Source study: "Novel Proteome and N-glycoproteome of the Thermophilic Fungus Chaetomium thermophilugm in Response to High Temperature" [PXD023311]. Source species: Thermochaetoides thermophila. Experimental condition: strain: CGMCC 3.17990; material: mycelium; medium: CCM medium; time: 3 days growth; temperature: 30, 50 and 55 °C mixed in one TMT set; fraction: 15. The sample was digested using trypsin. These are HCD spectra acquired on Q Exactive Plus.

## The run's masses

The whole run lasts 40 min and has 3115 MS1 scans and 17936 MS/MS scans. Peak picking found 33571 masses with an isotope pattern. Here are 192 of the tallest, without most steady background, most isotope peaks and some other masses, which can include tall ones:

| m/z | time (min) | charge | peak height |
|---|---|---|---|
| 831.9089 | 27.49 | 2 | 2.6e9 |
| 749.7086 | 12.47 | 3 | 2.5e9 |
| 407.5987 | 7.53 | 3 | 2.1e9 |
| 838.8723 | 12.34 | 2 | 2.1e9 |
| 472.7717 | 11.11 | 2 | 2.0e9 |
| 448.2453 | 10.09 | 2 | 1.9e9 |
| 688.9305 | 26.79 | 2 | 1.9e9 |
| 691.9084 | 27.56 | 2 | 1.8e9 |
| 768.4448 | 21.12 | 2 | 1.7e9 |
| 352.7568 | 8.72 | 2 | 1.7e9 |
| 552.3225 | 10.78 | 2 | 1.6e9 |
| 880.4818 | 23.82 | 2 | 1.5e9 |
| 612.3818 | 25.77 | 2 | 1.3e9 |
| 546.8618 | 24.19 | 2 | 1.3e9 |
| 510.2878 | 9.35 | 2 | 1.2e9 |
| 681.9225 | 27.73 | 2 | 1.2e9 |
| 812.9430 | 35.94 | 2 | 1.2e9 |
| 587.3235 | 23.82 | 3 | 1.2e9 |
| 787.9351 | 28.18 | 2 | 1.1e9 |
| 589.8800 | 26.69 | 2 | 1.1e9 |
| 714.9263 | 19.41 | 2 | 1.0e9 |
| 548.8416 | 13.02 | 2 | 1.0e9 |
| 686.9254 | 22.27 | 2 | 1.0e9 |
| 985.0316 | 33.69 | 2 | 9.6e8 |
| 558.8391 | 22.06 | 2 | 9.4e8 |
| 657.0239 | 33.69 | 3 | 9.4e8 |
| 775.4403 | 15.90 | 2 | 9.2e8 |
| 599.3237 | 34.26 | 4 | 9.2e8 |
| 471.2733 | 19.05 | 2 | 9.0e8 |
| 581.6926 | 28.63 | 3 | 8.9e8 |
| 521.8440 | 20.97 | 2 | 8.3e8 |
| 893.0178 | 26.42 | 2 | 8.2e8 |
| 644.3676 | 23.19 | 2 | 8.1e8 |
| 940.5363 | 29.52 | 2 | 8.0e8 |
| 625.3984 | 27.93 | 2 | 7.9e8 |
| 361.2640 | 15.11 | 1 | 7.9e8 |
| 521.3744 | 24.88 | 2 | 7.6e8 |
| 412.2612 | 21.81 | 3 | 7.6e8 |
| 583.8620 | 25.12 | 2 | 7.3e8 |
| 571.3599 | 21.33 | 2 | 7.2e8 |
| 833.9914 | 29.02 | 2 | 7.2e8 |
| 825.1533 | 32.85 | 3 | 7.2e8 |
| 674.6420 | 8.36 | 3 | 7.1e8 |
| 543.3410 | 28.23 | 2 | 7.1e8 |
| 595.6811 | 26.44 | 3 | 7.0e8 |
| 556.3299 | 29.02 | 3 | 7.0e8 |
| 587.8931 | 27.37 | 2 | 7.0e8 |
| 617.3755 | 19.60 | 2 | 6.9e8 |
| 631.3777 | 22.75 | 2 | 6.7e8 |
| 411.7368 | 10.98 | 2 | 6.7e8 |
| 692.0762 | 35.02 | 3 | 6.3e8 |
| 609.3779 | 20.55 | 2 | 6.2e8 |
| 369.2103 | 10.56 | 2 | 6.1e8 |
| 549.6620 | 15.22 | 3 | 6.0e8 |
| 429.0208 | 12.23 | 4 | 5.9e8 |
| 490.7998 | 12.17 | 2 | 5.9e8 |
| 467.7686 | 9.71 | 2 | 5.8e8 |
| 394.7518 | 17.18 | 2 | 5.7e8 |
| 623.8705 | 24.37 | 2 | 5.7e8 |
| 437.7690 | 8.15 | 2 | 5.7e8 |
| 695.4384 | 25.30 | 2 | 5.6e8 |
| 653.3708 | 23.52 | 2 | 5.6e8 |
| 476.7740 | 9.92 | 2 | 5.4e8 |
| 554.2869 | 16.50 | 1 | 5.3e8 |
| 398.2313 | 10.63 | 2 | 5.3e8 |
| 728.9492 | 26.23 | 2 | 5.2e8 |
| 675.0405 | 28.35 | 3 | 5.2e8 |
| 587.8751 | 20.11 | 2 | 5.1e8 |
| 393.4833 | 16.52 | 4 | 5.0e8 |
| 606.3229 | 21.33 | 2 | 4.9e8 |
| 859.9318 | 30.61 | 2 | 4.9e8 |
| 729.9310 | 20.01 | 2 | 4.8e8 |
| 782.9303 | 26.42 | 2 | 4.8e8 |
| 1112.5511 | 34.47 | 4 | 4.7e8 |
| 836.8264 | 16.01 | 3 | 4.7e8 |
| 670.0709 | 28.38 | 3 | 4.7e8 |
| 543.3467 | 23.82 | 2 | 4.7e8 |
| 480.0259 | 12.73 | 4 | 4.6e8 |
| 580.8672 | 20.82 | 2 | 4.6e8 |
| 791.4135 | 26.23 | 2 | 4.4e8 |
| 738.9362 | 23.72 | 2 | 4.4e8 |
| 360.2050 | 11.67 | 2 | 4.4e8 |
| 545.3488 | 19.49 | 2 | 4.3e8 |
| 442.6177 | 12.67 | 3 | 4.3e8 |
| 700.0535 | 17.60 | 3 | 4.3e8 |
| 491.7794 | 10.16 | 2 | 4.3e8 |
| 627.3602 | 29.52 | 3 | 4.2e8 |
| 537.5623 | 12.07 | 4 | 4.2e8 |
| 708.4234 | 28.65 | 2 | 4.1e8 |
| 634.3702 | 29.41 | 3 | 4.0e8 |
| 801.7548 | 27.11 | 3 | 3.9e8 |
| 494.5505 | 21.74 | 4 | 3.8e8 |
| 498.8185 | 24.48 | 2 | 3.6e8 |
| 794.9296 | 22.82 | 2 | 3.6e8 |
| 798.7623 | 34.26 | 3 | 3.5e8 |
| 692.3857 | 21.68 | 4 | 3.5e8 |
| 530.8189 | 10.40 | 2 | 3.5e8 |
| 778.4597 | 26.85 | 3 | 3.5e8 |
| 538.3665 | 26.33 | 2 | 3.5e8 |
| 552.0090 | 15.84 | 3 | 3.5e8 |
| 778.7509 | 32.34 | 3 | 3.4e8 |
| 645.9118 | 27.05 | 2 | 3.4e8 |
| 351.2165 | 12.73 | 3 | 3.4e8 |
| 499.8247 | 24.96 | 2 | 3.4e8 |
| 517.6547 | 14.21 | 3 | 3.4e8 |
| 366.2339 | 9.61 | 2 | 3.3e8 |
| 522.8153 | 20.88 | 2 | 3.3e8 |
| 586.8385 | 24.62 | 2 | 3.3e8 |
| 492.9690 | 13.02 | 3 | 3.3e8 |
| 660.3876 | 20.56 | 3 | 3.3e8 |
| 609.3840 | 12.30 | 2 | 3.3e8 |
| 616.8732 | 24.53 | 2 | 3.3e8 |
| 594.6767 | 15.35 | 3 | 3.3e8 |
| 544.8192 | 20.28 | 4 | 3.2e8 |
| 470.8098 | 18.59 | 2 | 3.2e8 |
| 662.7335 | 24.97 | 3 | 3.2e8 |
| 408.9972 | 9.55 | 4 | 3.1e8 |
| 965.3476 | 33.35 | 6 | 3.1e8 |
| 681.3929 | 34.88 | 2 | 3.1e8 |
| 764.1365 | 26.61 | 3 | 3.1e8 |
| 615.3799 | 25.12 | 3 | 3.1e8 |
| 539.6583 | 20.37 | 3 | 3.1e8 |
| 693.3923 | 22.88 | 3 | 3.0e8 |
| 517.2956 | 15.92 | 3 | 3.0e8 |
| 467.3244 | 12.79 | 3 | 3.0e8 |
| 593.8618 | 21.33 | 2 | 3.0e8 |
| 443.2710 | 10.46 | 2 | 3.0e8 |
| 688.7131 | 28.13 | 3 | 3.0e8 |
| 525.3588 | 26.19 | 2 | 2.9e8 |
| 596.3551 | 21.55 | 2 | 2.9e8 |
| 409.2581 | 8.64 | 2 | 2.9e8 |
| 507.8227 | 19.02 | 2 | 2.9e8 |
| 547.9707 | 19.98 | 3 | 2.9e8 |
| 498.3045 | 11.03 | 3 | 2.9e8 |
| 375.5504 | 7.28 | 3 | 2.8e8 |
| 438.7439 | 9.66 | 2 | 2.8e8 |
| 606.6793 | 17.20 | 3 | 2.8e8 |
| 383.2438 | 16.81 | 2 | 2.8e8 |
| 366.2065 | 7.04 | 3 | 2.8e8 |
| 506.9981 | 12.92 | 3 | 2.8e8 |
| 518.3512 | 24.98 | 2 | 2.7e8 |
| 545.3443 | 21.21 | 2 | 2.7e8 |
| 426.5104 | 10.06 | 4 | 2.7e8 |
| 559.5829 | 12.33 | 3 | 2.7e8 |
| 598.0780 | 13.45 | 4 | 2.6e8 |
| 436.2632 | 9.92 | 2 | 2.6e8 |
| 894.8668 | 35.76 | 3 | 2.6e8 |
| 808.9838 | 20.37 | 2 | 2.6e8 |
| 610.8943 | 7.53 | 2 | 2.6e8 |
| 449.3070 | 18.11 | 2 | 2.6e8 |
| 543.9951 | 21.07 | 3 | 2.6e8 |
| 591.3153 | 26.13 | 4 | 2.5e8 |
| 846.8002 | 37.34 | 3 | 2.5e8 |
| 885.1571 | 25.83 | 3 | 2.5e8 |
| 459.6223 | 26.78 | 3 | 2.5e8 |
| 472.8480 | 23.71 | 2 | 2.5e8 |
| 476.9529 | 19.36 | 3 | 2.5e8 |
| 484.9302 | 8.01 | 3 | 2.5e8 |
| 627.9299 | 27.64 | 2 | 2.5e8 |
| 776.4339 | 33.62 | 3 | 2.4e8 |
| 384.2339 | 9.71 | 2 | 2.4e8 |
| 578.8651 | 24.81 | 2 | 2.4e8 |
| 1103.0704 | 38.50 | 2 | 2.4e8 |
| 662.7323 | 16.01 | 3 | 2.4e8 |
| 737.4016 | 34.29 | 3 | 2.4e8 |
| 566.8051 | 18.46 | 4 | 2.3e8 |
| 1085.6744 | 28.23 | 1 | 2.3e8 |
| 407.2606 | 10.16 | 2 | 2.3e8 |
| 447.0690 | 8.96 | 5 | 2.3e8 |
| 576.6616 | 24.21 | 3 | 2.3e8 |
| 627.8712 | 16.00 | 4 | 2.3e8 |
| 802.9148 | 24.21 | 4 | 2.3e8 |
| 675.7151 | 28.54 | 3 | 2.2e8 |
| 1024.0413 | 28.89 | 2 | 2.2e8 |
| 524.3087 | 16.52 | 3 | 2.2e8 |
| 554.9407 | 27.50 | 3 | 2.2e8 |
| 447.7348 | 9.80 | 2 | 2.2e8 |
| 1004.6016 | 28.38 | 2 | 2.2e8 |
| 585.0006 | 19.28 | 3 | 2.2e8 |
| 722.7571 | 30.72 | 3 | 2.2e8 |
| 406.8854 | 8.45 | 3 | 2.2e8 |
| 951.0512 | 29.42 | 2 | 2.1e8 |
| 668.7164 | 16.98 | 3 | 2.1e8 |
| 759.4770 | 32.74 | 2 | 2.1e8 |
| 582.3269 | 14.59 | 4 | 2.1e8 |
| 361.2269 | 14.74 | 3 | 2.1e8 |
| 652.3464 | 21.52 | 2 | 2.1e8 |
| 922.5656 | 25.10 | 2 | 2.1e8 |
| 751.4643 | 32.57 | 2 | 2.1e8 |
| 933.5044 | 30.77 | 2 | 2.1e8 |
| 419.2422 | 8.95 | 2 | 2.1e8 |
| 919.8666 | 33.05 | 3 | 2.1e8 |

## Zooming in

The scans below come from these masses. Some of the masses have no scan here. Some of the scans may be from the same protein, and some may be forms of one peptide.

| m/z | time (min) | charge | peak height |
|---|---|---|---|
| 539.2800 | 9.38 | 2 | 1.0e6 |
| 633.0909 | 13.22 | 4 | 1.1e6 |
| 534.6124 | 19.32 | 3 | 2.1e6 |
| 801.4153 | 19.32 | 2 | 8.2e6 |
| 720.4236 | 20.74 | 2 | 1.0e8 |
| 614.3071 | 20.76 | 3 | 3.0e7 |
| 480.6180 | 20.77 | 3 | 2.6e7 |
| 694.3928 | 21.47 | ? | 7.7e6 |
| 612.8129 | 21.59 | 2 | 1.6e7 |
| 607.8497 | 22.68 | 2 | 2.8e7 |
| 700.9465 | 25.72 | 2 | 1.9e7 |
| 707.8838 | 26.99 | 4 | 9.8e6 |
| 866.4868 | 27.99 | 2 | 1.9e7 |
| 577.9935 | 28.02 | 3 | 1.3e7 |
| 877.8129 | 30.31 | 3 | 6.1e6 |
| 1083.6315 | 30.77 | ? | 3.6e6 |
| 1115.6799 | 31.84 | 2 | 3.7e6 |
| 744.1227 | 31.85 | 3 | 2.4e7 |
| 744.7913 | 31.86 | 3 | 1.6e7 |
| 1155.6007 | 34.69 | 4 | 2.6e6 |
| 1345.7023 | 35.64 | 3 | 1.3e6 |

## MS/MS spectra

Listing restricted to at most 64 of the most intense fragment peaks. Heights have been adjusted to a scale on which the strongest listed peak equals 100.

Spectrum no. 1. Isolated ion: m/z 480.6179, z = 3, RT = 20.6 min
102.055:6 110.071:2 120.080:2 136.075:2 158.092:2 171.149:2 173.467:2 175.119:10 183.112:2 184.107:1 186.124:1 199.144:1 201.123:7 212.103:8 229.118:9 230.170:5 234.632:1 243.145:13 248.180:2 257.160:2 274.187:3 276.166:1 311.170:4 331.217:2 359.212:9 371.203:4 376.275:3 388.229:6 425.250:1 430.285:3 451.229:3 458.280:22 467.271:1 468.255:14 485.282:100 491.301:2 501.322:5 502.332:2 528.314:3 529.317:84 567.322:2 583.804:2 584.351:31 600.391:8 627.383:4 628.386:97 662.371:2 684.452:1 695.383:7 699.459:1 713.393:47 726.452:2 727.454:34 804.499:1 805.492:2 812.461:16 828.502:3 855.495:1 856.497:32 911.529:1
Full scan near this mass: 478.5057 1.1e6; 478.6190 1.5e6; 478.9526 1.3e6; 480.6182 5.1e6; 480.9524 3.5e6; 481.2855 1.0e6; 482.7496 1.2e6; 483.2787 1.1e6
Fragment assignments: y1 +R 175.119, y2 +V 274.187, y3 +N 388.229, y4 +P 485.282, y4++ 243.145, y5 +V 584.351, y6 +E 713.393, y7 +V 812.461, y8 +V 911.529, b1 +[TMT6plex]-E 359.212, b2 +V 458.280, b3 +A 529.317, b4 +V 628.386, b5 +V 727.454, b6 +E 856.497, y1-NH3 158.092, y2-NH3 257.160, y3-NH3 371.203, y4-H2O 467.271, y4-NH3 468.255, y4-NH3++ 234.632, y5-NH3 567.322, y6-H2O 695.383, a1 331.217, a2 430.285, a3 501.322, a4 600.391, a5 699.459, a6 828.502, VV-CO internal 171.149, PN-CO internal 184.107, VV internal 199.144, VE-CO internal 201.123, PN internal 212.103, VE internal 229.118, VPN internal 311.170, imm(E) 102.055, whole tag 230.170
Peptide: [TMT6plex]-EVAVVEVPNVR - 99%
From: Putative cell division control protein (CTHT_0027280, G0S6Y2, Chaetomium thermophilum)

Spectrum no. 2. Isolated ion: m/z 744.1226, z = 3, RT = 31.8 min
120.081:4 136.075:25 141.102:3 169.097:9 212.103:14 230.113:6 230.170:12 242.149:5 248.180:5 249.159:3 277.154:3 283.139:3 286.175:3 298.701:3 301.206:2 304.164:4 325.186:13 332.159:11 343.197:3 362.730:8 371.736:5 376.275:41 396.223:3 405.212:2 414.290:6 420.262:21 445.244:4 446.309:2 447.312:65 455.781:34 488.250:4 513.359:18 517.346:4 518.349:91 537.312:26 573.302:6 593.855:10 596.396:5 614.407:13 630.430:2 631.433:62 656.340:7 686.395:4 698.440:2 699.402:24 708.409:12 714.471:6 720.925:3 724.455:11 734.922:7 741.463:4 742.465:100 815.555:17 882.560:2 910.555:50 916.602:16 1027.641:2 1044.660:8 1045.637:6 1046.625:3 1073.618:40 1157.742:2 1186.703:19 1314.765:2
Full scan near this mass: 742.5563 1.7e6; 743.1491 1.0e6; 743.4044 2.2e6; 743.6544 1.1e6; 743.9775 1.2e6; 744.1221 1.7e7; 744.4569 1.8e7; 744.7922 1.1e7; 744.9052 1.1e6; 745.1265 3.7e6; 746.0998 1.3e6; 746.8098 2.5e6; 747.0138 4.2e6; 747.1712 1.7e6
Fragment assignments: y1 +K[TMT6plex] 376.275, y2 +A 447.312, y3 +A 518.349, y4 +I 631.433, y6 +AL 815.555, y7 +T 916.602, y8 +Q 1044.660, y9 +L 1157.742, b1 +[TMT6plex]-A 301.206, b2 +L 414.290, b3 +V 513.359, b4 +T 614.407, b5 +Q 742.465, b7 +PA 910.555, b8 +Y 1073.618, b9 +L 1186.703, b10 +Q 1314.765, y8-NH3 1027.641, b4-H2O 596.396, b5-H2O 724.455, a5 714.471, a7 882.560, PA-CO internal 141.102, PA internal 169.097, TQ-H2O internal 212.103, TQ internal 230.113, LQ internal 242.149, YL-CO internal 249.159, YL internal 277.154, TAL internal 286.175, LQT-H2O internal 325.186, PAY internal 332.159, LQT internal 343.197, YLQ internal 405.212, PAYL internal 445.244, PAYLQ internal 573.302, imm(Y) 136.075, whole tag 230.170
Peptide: [TMT6plex]-ALVTQPAYLQTALIAAK[TMT6plex] - 99%
From: Uncharacterized protein (CTHT_0054110, G0SBM5, Chaetomium thermophilum)

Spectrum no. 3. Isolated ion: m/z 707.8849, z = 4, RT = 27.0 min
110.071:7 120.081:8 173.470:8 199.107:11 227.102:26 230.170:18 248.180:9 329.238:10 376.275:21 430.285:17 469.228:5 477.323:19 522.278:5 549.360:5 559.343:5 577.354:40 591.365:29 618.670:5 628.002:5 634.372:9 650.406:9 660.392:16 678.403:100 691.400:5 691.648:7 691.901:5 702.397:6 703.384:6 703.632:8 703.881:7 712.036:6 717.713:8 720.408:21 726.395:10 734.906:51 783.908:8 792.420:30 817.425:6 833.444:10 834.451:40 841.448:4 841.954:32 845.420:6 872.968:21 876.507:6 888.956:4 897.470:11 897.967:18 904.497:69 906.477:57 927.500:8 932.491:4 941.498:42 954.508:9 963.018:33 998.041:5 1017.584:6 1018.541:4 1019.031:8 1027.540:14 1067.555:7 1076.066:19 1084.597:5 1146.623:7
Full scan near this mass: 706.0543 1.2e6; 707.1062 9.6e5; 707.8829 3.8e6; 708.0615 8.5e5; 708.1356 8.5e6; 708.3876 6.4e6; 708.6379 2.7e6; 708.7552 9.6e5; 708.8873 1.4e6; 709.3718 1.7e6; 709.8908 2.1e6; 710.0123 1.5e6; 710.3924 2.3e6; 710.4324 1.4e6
Fragment assignments: y1 +K[TMT6plex] 376.275, y2 +T 477.323, y3 +N 591.365, y4 +E 720.408, y5 +N 834.451, y7 +HI 1084.597, y10++ +IRD 734.906, y11++ +D 792.420, y12++ +V 841.954, y13++ +E 906.477, y14++ +I 963.018, y15++ +E 1027.540, y16++ +P 1076.066, y16+++ 717.713, b1 +[TMT6plex]-V 329.238, b2 +T 430.285, b3 +F 577.354, b4 +T 678.403, b6 +PE 904.497, b7 +I 1017.584, b8 +E 1146.623, b13++ 872.968, b14++ +H 941.498, b14+++ 628.002, b15++ +I 998.041, y4-H2O 702.397, y5-NH3 817.425, y10-NH3++ 726.395, y11-NH3++ 783.908, y12-NH3++ 833.444, y13-H2O++ 897.470, y13-NH3++ 897.967, y14-NH3++ 954.508, y15-H2O++ 1018.541, y15-NH3++ 1019.031, b3-H2O 559.343, b4-H2O 660.392, b14-H2O++ 932.491, a3 549.360, a4 650.406, a6 876.507, precursor-H2O++++ 703.384, precursor-NH3++++ 703.632, TP internal 199.107, PE internal 227.102, PEIE internal 469.228, IRDH internal 522.278, imm(H) 110.071, imm(F) 120.081, whole tag 230.170, precursor-NH3++++ isotope 703.881
Peptide: [TMT6plex]-VTFTPEIEVDIRDHINENTK[TMT6plex] - 99%
From: cystathionine gamma-lyase (CTHT_0061090, G0SF78, Chaetomium thermophilum)

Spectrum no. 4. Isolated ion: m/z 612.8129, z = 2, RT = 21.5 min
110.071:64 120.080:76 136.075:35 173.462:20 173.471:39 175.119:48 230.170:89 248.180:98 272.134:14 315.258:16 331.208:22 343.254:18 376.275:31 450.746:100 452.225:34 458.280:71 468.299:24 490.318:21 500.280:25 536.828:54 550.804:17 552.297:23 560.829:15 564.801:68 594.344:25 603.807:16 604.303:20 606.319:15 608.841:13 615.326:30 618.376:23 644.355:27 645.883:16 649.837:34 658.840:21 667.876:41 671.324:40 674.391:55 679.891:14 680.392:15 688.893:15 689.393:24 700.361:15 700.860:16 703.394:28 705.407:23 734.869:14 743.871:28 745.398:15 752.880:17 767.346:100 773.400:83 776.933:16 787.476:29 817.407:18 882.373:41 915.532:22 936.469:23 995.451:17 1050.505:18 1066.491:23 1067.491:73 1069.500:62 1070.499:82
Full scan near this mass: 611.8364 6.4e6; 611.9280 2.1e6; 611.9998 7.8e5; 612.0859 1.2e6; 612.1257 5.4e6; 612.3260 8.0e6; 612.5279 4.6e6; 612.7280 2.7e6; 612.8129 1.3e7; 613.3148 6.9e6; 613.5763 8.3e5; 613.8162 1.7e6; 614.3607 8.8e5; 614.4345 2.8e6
Fragment assignments: y1 +R 175.119, y3 +YN 452.225, y5 +WE 767.346, y6 +D 882.373, b1 +[TMT6plex]-I 343.254, b2 +D 458.280, b3 +W 644.355, b4 +E 773.400, b5 +Y 936.469, b6 +N 1050.505, y2-NH3 272.134, a1 315.258, precursor-H2O++ 603.807, precursor-NH3++ 604.303, imm(Y) 136.075, whole tag 230.170
Peptide: [TMT6plex]-IDWEYNR - 99%
From: t-SNARE coiled-coil homology domain-containing protein (CTHT_0060980, G0SF67, Chaetomium thermophilum)

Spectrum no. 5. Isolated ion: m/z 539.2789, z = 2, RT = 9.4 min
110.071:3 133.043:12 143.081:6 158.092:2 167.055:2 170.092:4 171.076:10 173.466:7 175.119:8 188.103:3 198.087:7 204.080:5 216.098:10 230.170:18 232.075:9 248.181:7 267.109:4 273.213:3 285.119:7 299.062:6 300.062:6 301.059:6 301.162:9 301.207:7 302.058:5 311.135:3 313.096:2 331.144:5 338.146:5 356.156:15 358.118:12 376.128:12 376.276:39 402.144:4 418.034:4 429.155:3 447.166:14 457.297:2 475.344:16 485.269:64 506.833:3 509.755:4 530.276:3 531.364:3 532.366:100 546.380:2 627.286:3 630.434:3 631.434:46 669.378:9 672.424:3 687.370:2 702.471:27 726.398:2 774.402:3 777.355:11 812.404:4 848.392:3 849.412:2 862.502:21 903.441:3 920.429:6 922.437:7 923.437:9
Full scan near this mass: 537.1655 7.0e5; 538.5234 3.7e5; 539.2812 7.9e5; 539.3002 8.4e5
Fragment assignments: y1 +R 175.119, y7 777.355, b1 +[TMT6plex]-A 301.207, b5 687.370, b6 +S 774.402, b7 +E 903.441, y1-NH3 158.092, y4-NH3++ 216.098, a1 273.213, precursor-H2O++ 530.276, whole tag 230.170
Peptide: [TMT6plex]-APTMGSER - 50%; or another sequence or form - 50%
From: SH3 domain-containing protein (CTHT_0070760, G0SFG8, Chaetomium thermophilum), if the peptide is right

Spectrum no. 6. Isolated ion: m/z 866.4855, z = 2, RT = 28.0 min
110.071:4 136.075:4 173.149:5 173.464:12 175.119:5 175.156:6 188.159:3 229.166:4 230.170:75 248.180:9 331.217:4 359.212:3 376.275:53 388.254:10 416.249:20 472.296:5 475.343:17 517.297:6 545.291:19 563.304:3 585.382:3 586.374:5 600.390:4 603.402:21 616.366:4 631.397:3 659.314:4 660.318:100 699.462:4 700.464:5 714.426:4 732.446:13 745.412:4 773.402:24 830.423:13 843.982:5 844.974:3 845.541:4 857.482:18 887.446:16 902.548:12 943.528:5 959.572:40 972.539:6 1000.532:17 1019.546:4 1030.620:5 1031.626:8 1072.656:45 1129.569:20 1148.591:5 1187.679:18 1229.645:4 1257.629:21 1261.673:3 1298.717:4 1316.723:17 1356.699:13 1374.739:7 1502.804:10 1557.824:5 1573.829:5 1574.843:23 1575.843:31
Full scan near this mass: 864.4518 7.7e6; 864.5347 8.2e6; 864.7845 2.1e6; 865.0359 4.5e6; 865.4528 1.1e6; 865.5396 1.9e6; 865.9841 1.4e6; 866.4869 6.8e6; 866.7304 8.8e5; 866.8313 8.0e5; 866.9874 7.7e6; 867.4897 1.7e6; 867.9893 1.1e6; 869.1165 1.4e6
Fragment assignments: y1 +K[TMT6plex] 376.275, y2 +V 475.343, y3 +Q 603.402, y4 +E 732.446, y6 +GL 902.548, y7 +G 959.572, y8 +I 1072.656, y9 +D 1187.679, y10 +E 1316.723, b1 +[TMT6plex]-W 416.249, b2 +E 545.291, b3 +D 660.318, b4 +I 773.402, b5 +G 830.423, b6 +G 887.446, b7 +L 1000.532, b8 +E 1129.569, b9 +Q 1257.629, b10 +V 1356.699, y3-NH3 586.374, y10-H2O 1298.717, a1 388.254, a2 517.297, a4 745.412, a7 972.539, precursor-H2O++ 857.482, whole tag 230.170
Peptide: [TMT6plex]-WEDIGGLEQVK[TMT6plex] - 99%
From: Putative cell division control protein (CTHT_0027280, G0S6Y2, Chaetomium thermophilum)

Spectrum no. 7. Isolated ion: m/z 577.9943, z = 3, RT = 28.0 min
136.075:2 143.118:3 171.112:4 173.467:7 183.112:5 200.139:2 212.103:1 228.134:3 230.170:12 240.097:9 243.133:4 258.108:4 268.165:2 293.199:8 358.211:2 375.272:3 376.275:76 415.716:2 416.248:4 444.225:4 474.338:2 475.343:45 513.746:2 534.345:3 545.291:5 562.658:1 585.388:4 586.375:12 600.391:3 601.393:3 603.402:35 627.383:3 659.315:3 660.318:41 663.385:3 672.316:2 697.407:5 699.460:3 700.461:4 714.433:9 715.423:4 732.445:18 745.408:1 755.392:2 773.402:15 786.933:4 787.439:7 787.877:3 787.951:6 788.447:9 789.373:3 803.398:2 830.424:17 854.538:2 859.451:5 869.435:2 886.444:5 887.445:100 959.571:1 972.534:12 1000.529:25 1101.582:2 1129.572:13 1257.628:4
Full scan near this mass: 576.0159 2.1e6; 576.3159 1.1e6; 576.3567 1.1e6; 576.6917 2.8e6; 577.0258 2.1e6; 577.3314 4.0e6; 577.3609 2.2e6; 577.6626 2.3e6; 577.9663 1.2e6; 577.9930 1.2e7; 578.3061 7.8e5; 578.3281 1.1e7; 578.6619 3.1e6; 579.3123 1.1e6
Same neutral mass as scan 6, at another charge and at about the same time. The peaks in common include that scan's b7, b8, b9, y1, y2, y3, y4 and y7.
Fragment assignments: y1 +K[TMT6plex] 376.275, y2 +V 475.343, y3 +Q 603.402, y4 +E 732.445, y7 +GGL 959.571, b1 +[TMT6plex]-W 416.248, b2 +E 545.291, b3 +D 660.318, b4 +I 773.402, b5 +G 830.424, b6 +G 887.445, b7 +L 1000.529, b8 +E 1129.572, b9 +Q 1257.628, y3-H2O 585.388, y3-NH3 586.375, y4-H2O 714.433, y4-NH3 715.423, y4-NH3++ 358.211, b4-H2O 755.392, b6-H2O 869.435, a4 745.408, a6 859.451, a7 972.534, a8 1101.582, IG-CO internal 143.118, IG internal 171.112, QV-CO internal 200.139, QV internal 228.134, EQ-H2O internal 240.097, LE internal 243.133, EQ internal 258.108, whole tag 230.170
Peptide: [TMT6plex]-WEDIGGLEQVK[TMT6plex] - 99%
From: Putative cell division control protein (CTHT_0027280, G0S6Y2, Chaetomium thermophilum)
Probably co-isolated: [TMT6plex]-SIGIVPGLVEGTK[TMT6plex] (3+), giving y3 534.345, b4 600.391, y4 663.385, b5 699.460

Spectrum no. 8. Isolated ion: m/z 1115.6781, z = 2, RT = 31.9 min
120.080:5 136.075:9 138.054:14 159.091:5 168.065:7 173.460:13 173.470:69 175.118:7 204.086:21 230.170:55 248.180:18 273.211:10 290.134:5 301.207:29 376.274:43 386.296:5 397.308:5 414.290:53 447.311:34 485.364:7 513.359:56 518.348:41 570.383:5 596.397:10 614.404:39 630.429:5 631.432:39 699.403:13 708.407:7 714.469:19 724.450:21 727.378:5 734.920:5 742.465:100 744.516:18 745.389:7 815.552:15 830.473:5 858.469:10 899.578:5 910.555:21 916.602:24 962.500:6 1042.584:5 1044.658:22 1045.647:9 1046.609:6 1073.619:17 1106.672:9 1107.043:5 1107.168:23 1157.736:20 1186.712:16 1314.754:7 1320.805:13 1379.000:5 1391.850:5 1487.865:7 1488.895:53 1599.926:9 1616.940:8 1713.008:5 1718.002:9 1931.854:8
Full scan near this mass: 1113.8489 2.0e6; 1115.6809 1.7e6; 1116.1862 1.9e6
Same neutral mass as scan 2, in a different charge state and at about the same time. The peaks in common include scan 2's y1, y2, y3, y4, y6, y7, y8 and y9.
Fragment assignments: y1 +K[TMT6plex] 376.274, y2 +A 447.311, y3 +A 518.348, y4 +I 631.432, y5 +L 744.516, y6 +A 815.552, y7 +T 916.602, y8 +Q 1044.658, y9 +L 1157.736, y10 +Y 1320.805, y11 +A 1391.850, y12 +P 1488.895, y13 +Q 1616.940, y14 +T 1718.002, b1 +[TMT6plex]-A 301.207, b2 +L 414.290, b3 +V 513.359, b4 +T 614.404, b5 +Q 742.465, b7 +PA 910.555, b8 +Y 1073.619, b10 +LQ 1314.754, b13 +TAL 1599.926, b14 +I 1713.008, y7-NH3 899.578, b4-H2O 596.397, b5-H2O 724.450, a1 273.211, a2 386.296, a3 485.364, a5 714.469, precursor-H2O++ 1106.672, precursor-NH3++ 1107.168, imm(Y) 136.075, whole tag 230.170
Peptide: [TMT6plex]-ALVTQPAYLQTALIAAK[TMT6plex] - 99%
From: Uncharacterized protein (CTHT_0054110, G0SBM5, Chaetomium thermophilum)

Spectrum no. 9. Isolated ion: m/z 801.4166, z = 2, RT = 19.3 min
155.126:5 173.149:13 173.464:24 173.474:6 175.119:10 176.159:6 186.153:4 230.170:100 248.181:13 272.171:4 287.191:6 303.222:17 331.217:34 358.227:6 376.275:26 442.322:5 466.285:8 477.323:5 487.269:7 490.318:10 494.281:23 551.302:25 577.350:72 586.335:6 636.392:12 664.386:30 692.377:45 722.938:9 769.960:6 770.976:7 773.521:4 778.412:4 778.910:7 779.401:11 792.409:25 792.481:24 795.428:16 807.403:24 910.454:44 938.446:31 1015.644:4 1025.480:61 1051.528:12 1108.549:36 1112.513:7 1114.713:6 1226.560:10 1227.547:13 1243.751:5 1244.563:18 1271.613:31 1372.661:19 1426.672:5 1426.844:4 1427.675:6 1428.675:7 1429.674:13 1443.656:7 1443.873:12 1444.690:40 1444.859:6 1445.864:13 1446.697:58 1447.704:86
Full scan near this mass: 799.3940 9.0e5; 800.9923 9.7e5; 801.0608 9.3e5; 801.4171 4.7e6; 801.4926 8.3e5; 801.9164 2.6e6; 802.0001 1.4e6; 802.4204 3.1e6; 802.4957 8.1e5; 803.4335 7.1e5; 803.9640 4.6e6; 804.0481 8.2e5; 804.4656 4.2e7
Fragment assignments: y1 +K[TMT6plex] 376.275, y2 +N 490.318, y3 +S 577.350, y4 +D 692.377, y5 +D 807.403, y6 +M 938.446, y7 +L 1051.528, y8 +G 1108.549, y9 +Y 1271.613, b1 +[TMT6plex]-T 331.217, b2 +Y 494.281, b3 +G 551.302, b4 +L 664.386, b5 +M 795.428, b6 +D 910.454, b7 +D 1025.480, b8 +S 1112.513, b9 +N 1226.560, a1 303.222, a2 466.285, a4 636.392, precursor-H2O++ 792.409, whole tag 230.170
Peptide: [TMT6plex]-TYGLMDDSNK[TMT6plex] - 99%
From: Putative calcium ion binding protein (CTHT_0001950, G0RZ74, Chaetomium thermophilum)
Probably co-isolated: [TMT6plex]-QEVLEQLK[TMT6plex]R (2+), giving y1 175.119, b2 487.269, b3 586.335, y4 773.521, y6 1015.644, y7 1114.713, y8 1243.751

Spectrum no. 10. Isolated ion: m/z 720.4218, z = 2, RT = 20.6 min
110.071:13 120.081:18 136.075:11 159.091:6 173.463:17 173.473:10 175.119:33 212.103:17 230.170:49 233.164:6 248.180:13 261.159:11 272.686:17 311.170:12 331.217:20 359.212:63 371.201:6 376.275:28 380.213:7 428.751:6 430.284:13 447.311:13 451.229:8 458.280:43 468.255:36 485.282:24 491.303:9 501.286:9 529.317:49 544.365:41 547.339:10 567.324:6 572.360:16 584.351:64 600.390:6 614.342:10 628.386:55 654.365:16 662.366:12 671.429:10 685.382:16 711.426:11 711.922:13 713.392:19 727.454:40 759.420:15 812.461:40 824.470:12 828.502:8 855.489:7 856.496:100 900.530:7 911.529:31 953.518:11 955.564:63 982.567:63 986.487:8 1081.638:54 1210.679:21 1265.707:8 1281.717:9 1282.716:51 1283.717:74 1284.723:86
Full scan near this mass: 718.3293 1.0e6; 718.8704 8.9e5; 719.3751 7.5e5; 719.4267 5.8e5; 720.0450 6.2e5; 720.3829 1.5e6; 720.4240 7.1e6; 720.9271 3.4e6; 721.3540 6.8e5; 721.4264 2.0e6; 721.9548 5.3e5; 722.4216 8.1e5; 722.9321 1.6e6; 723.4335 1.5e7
The same neutral mass as scan 1, in a different charge state and at about the same time. Recurring here: scan 1's b5, b6, y1, y4, y5, y6, y7 and y8.
Fragment assignments: y1 +R 175.119, y4 +PNV 485.282, y5 +V 584.351, y6 +E 713.392, y7 +V 812.461, y8 +V 911.529, y9 +A 982.567, y10 +V 1081.638, b1 +[TMT6plex]-E 359.212, b2 +V 458.280, b3 +A 529.317, b4 +V 628.386, b5 +V 727.454, b6 +E 856.496, b7 +V 955.564, y3-NH3 371.201, y4-NH3 468.255, y5-NH3 567.324, a1 331.217, a2 430.284, a4 600.390, a6 828.502, PN internal 212.103, VPN internal 311.170, whole tag 230.170
Peptide: [TMT6plex]-EVAVVEVPNVR - 99%
From: Putative cell division control protein (CTHT_0027280, G0S6Y2, Chaetomium thermophilum)

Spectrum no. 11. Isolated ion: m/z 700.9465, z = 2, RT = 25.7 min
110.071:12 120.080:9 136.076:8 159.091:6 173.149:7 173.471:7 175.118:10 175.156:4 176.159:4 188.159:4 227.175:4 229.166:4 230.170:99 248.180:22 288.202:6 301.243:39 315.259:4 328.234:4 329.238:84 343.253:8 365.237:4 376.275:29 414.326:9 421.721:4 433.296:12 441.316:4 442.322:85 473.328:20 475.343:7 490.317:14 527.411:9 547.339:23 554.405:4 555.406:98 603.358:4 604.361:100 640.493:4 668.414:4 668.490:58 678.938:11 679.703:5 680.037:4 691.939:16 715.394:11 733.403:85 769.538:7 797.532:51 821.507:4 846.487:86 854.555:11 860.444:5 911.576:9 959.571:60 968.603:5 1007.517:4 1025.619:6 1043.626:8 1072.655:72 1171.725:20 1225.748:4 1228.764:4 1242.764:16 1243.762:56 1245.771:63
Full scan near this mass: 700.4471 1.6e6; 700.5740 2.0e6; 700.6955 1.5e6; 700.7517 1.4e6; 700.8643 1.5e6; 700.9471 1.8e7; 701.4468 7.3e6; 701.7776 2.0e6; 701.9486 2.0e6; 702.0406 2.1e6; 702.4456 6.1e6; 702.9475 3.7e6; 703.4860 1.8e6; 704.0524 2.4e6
Fragment assignments: y1 +K[TMT6plex] 376.275, y2 +G 433.296, y3 +G 490.317, y4 +G 547.339, y5 +G 604.361, y6 +E 733.403, y7 +L 846.487, y8 +L 959.571, y9 +L 1072.655, b1 +[TMT6plex]-V 329.238, b2 +L 442.322, b3 +L 555.406, b4 +L 668.490, b5 +E 797.532, b6 +G 854.555, b7 +G 911.576, b8 +G 968.603, b9 +G 1025.619, y6-H2O 715.394, a1 301.243, a2 414.326, a3 527.411, a4 640.493, a5 769.538, precursor-H2O++ 691.939, LL internal 227.175, whole tag 230.170
Peptide: [TMT6plex]-VLLLEGGGGK[TMT6plex] - 99%
From: Cullin-1 (CTHT_0039150, G0S3W8, Chaetomium thermophilum)

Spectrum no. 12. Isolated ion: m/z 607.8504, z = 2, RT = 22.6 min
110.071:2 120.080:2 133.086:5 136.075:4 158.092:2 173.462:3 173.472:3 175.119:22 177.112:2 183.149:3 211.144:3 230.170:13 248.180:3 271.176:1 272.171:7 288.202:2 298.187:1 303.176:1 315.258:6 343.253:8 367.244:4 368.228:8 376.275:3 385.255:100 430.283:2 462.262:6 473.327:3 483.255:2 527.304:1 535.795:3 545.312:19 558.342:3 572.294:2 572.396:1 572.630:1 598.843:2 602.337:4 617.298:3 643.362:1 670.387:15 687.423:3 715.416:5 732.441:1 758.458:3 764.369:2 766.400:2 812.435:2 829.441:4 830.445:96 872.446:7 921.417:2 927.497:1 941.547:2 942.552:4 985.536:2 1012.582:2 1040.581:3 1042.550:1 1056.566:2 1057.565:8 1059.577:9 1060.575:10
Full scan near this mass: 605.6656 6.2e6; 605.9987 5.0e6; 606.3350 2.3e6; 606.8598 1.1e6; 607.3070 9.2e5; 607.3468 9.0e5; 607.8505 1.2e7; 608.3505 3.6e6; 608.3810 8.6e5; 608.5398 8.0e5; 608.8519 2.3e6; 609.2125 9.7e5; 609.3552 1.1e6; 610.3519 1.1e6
Fragment assignments: y1 +R 175.119, y2 +L 288.202, y3 +P 385.255, y6 +GLD 670.387, y8 +SD 872.446, b1 +[TMT6plex]-I 343.253, b2 +S 430.283, b3 +D 545.312, b4 +G 602.337, b5 +L 715.416, b6 +D 830.445, b7 +P 927.497, b8 +L 1040.581, y1-NH3 158.092, y2-NH3 271.176, y3-H2O 367.244, y3-NH3 368.228, y4-NH3 483.255, b3-H2O 527.304, b6-H2O 812.435, a1 315.258, a5 687.423, a8 1012.582, precursor-H2O++ 598.843, PL-CO internal 183.149, PL internal 211.144, whole tag 230.170
Peptide: [TMT6plex]-ISDGLDPLR - 99%
From: Cullin-1 (CTHT_0039150, G0S3W8, Chaetomium thermophilum)

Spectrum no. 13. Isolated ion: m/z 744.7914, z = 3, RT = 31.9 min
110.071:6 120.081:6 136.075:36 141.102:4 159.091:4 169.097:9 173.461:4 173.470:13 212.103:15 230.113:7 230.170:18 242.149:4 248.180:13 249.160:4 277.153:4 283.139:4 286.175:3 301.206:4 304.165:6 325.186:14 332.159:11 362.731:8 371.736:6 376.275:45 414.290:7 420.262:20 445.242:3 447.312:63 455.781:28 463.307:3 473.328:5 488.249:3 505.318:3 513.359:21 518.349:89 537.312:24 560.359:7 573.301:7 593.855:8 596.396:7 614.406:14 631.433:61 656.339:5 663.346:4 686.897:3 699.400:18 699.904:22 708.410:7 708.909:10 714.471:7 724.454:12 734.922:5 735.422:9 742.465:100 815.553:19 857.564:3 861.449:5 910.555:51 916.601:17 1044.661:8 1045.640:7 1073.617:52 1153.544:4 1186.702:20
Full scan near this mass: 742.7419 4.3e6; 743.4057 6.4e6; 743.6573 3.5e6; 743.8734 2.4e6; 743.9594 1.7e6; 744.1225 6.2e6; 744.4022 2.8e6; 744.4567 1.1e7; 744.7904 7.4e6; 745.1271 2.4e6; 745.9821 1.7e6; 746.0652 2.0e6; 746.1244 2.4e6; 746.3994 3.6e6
Fragment assignments: y1 +K[TMT6plex] 376.275, y2 +A 447.312, y3 +A 518.349, y4 +I 631.433, y6 +AL 815.553, y7 +T 916.601, y8 +Q 1044.661, b1 +[TMT6plex]-A 301.206, b2 +L 414.290, b3 +V 513.359, b4 +T 614.406, b5 +Q 742.465, b7 +PA 910.555, b8 +Y 1073.617, b9 +L 1186.702, b4-H2O 596.396, b5-H2O 724.454, a5 714.471, PA-CO internal 141.102, PA internal 169.097, TQ-H2O internal 212.103, TQ internal 230.113, LQ internal 242.149, YL-CO internal 249.160, YL internal 277.153, TAL internal 286.175, PAY internal 332.159, PAYL internal 445.242, PAYLQ internal 573.301, imm(Y) 136.075, whole tag 230.170
Peptide: [TMT6plex]-ALVTQPAYLQTALIAAK[TMT6plex] isolated at M+2 - 99%
From: Uncharacterized protein (CTHT_0054110, G0SBM5, Chaetomium thermophilum)

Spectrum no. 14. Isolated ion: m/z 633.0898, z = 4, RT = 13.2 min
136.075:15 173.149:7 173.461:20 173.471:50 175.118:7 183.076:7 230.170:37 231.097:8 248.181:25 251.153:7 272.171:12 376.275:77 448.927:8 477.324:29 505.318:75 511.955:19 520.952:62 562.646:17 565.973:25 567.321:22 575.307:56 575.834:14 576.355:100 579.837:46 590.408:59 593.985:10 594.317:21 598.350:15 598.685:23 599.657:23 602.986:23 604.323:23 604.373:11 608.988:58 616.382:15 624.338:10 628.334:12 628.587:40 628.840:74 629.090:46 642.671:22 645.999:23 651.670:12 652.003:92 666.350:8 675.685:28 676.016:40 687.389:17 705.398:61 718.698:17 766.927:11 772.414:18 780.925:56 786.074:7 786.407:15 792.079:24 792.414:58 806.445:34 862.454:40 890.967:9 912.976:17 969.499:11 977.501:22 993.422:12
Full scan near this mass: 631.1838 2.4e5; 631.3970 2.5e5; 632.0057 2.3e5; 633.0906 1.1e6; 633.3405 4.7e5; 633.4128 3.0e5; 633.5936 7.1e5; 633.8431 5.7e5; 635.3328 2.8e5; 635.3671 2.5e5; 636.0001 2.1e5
Fragment assignments: y1 +K[TMT6plex] 376.275, y2 +E 505.318, y3 +A 576.355, y4 +E 705.398, y5 +T 806.445, y6 +Y 969.499, b2++ +[TMT6plex]-DR 251.153, b5++ +EYK[TMT6plex] 575.834, b7+++ +PP 448.927, b9++ +SE 780.925, b9+++ 520.952, b10++ +Y 862.454, b10+++ 575.307, b11++ +T 912.976, b11+++ 608.988, b12++ +E 977.501, b12+++ 652.003, b13+++ +A 675.685, b14+++ +E 718.698, y4-H2O 687.389, b5-NH3++ 567.321, b9-NH3++ 772.414, precursor-H2O++++ 628.587, precursor-NH3++++ 628.840, TE internal 231.097, imm(Y) 136.075, whole tag 230.170, precursor-NH3++++ isotope 629.090, b13+++ isotope 676.016
Peptide: [TMT6plex]-DREYK[TMT6plex]PPSEYTEAEK[TMT6plex] - 99%
From: Putative nicotinamide mononucleotide transmembrane transporter protein (CTHT_0050380, G0SD11, Chaetomium thermophilum)

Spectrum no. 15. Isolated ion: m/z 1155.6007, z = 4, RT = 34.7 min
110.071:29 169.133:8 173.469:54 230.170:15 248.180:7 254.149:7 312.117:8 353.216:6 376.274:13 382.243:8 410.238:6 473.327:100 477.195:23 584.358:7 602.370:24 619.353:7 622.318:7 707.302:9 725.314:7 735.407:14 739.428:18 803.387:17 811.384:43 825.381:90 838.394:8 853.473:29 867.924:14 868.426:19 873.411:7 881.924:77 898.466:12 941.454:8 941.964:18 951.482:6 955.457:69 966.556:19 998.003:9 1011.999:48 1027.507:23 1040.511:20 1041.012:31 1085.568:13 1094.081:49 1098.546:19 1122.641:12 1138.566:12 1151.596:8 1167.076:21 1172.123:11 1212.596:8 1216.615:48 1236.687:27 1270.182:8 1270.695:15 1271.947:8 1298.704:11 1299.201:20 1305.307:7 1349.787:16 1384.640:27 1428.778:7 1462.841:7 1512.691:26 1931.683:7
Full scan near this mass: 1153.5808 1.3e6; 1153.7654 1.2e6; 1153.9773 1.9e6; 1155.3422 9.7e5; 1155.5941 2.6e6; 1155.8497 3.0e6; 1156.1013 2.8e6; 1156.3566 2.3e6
Fragment assignments: y1 +K[TMT6plex] 376.274, y2 +P 473.327, y3 +E 602.370, y4 +H 739.428, y5 +N 853.473, y6 +I 966.556, y8 +GV 1122.641, y9 +N 1236.687, y10 +I 1349.787, y11 +L 1462.841, y17++ 1094.081, y19++ +GV 1172.123, y21++ +PV 1270.182, y22++ +G 1298.704, y24++ +FI 1428.778, b3 +[TMT6plex]-FMN 622.318, b4 +L 735.407, b5 +Y 898.466, b6 +E 1027.507, b7 +A 1098.546, b9 +GG 1212.596, b11 +GD 1384.640, b12 +Q 1512.691, b13++ +H 825.381, b14++ +L 881.924, b15++ +F 955.457, b16++ +I 1011.999, b17++ +G 1040.511, b19++ +PV 1138.566, b20++ +G 1167.076, b21++ +V 1216.615, y3-H2O 584.358, y17-NH3++ 1085.568, b14-NH3++ 873.411, GPV internal 254.149, PVGV internal 353.216, PTYD internal 477.195, PTYDFT internal 725.314, imm(H) 110.071, whole tag 230.170, b17++ isotope 1041.012, y22++ isotope 1299.201
Peptide: [TMT6plex]-FMNLYEAGGGDQHLFIGPVGVPTYDFTLINGVINHEPK[TMT6plex] isolated at M+1 - 99%
From: WSC domain-containing protein (CTHT_0037010, G0S7P0, Chaetomium thermophilum)

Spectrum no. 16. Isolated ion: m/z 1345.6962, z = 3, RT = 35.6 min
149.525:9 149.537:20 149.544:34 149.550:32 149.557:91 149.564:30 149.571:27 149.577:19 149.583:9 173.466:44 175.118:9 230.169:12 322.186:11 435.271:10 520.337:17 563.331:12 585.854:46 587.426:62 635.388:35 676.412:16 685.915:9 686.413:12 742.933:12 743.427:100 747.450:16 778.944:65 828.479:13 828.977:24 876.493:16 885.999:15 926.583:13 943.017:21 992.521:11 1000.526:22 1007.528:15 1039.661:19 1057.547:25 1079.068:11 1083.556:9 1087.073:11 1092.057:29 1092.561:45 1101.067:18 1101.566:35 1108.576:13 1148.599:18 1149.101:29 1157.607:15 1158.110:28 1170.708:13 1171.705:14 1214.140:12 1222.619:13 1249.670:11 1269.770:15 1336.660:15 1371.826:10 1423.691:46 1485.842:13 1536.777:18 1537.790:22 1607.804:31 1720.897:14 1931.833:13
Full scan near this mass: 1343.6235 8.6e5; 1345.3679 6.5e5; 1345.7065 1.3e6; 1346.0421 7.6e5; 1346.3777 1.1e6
Fragment assignments: y1 +R 175.118, y2 +F 322.186, y3 +L 435.271, y4 +Q 563.331, y5 +L 676.412, y6 +A 747.450, y7 +E 876.493, y8 +M 1007.528, y9 +T 1108.576, y10 +N 1222.619, y11 +N 1336.660, y12 +S 1423.691, y13 +L 1536.777, y14 +A 1607.804, y15 +I 1720.897, b1 +[TMT6plex]-K[TMT6plex] 587.426, b4 +PNQ 926.583, b5 +L 1039.661, b5++ 520.337, b6 +M 1170.708, b6++ 585.854, b7 +V 1269.770, b7++ 635.388, b8++ +T 685.915, b9 +D 1485.842, b9++ 743.427, b10++ +A 778.944, b11++ +V 828.479, b13++ +ND 943.017, b14++ +D 1000.526, b15++ +N 1057.547, b16++ +S 1101.067, b17++ +I 1157.607, b18++ +I 1214.140, b19++ +A 1249.670, b16-H2O++ 1092.057, b16-NH3++ 1092.561, b17-H2O++ 1148.599, b17-NH3++ 1149.101, whole tag 230.169, b8++ isotope 686.413, b11++ isotope 828.977, b16++ isotope 1101.566, b17++ isotope 1158.110, b6 isotope 1171.705, y13 isotope 1537.790
Peptide: [TMT6plex]-K[TMT6plex]PNQLMVTDAVNDDNSIIALSNNTMEALQLFR isolated at M+1 - 90%
From: Putative cell division control protein (CTHT_0027280, G0S6Y2, Chaetomium thermophilum)

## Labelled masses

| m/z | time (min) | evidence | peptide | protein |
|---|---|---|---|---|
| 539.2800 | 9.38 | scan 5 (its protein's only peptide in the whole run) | [TMT6plex]-APTMGSER (only a guess) | SH3 domain-containing protein (G0SFG8), if the peptide is right (rests on one peptide) |
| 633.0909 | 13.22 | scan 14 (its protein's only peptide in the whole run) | [TMT6plex]-DREYK[TMT6plex]PPSEYTEAEK[TMT6plex] | Putative nicotinamide mononucleotide transmembrane transporter protein (G0SD11) (rests on one peptide) |
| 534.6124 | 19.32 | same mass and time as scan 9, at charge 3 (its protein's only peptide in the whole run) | [TMT6plex]-TYGLMDDSNK[TMT6plex] | Putative calcium ion binding protein (G0RZ74) (rests on one peptide) |
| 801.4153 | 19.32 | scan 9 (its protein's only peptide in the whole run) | [TMT6plex]-TYGLMDDSNK[TMT6plex] | Putative calcium ion binding protein (G0RZ74) (rests on one peptide) |
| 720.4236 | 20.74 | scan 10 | [TMT6plex]-EVAVVEVPNVR | Putative cell division control protein (G0S6Y2) |
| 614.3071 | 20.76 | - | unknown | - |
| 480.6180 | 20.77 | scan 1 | [TMT6plex]-EVAVVEVPNVR | Putative cell division control protein (G0S6Y2) |
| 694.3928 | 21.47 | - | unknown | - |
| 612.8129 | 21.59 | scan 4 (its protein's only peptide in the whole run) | [TMT6plex]-IDWEYNR | t-SNARE coiled-coil homology domain-containing protein (G0SF67) (rests on one peptide) |
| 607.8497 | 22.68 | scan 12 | [TMT6plex]-ISDGLDPLR | Cullin-1 (G0S3W8) |
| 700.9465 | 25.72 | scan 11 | [TMT6plex]-VLLLEGGGGK[TMT6plex] | Cullin-1 (G0S3W8) |
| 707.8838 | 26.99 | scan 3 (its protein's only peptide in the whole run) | [TMT6plex]-VTFTPEIEVDIRDHINENTK[TMT6plex] | cystathionine gamma-lyase (G0SF78) (rests on one peptide) |
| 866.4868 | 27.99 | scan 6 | [TMT6plex]-WEDIGGLEQVK[TMT6plex] | Putative cell division control protein (G0S6Y2) |
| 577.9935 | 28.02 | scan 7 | [TMT6plex]-WEDIGGLEQVK[TMT6plex] | Putative cell division control protein (G0S6Y2) |
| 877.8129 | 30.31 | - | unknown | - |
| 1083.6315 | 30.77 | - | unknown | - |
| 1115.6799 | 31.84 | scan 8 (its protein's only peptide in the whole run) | [TMT6plex]-ALVTQPAYLQTALIAAK[TMT6plex] | Uncharacterized protein (G0SBM5) (rests on one peptide) |
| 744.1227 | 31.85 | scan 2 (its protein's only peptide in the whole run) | [TMT6plex]-ALVTQPAYLQTALIAAK[TMT6plex] | Uncharacterized protein (G0SBM5) (rests on one peptide) |
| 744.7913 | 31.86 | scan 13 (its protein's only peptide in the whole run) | [TMT6plex]-ALVTQPAYLQTALIAAK[TMT6plex] isolated at M+2 | Uncharacterized protein (G0SBM5) (rests on one peptide) |
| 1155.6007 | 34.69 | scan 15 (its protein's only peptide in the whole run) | [TMT6plex]-FMNLYEAGGGDQHLFIGPVGVPTYDFTLINGVINHEPK[TMT6plex] isolated at M+1 | WSC domain-containing protein (G0S7P0) (rests on one peptide) |
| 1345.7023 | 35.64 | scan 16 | [TMT6plex]-K[TMT6plex]PNQLMVTDAVNDDNSIIALSNNTMEALQLFR isolated at M+1 | Putative cell division control protein (G0S6Y2) |

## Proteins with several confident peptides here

- Scans 1, 6, 7, 10 and 16: 3 peptides of Putative cell division control protein (CTHT_0027280, G0S6Y2, Chaetomium thermophilum). These scans cover residues 38-69 and 482-503 of its 819 residues.
- Scans 11 and 12: 2 peptides of Cullin-1 (CTHT_0039150, G0S3W8, Chaetomium thermophilum). These scans cover residues 322-330 and 644-653 of its 765 residues.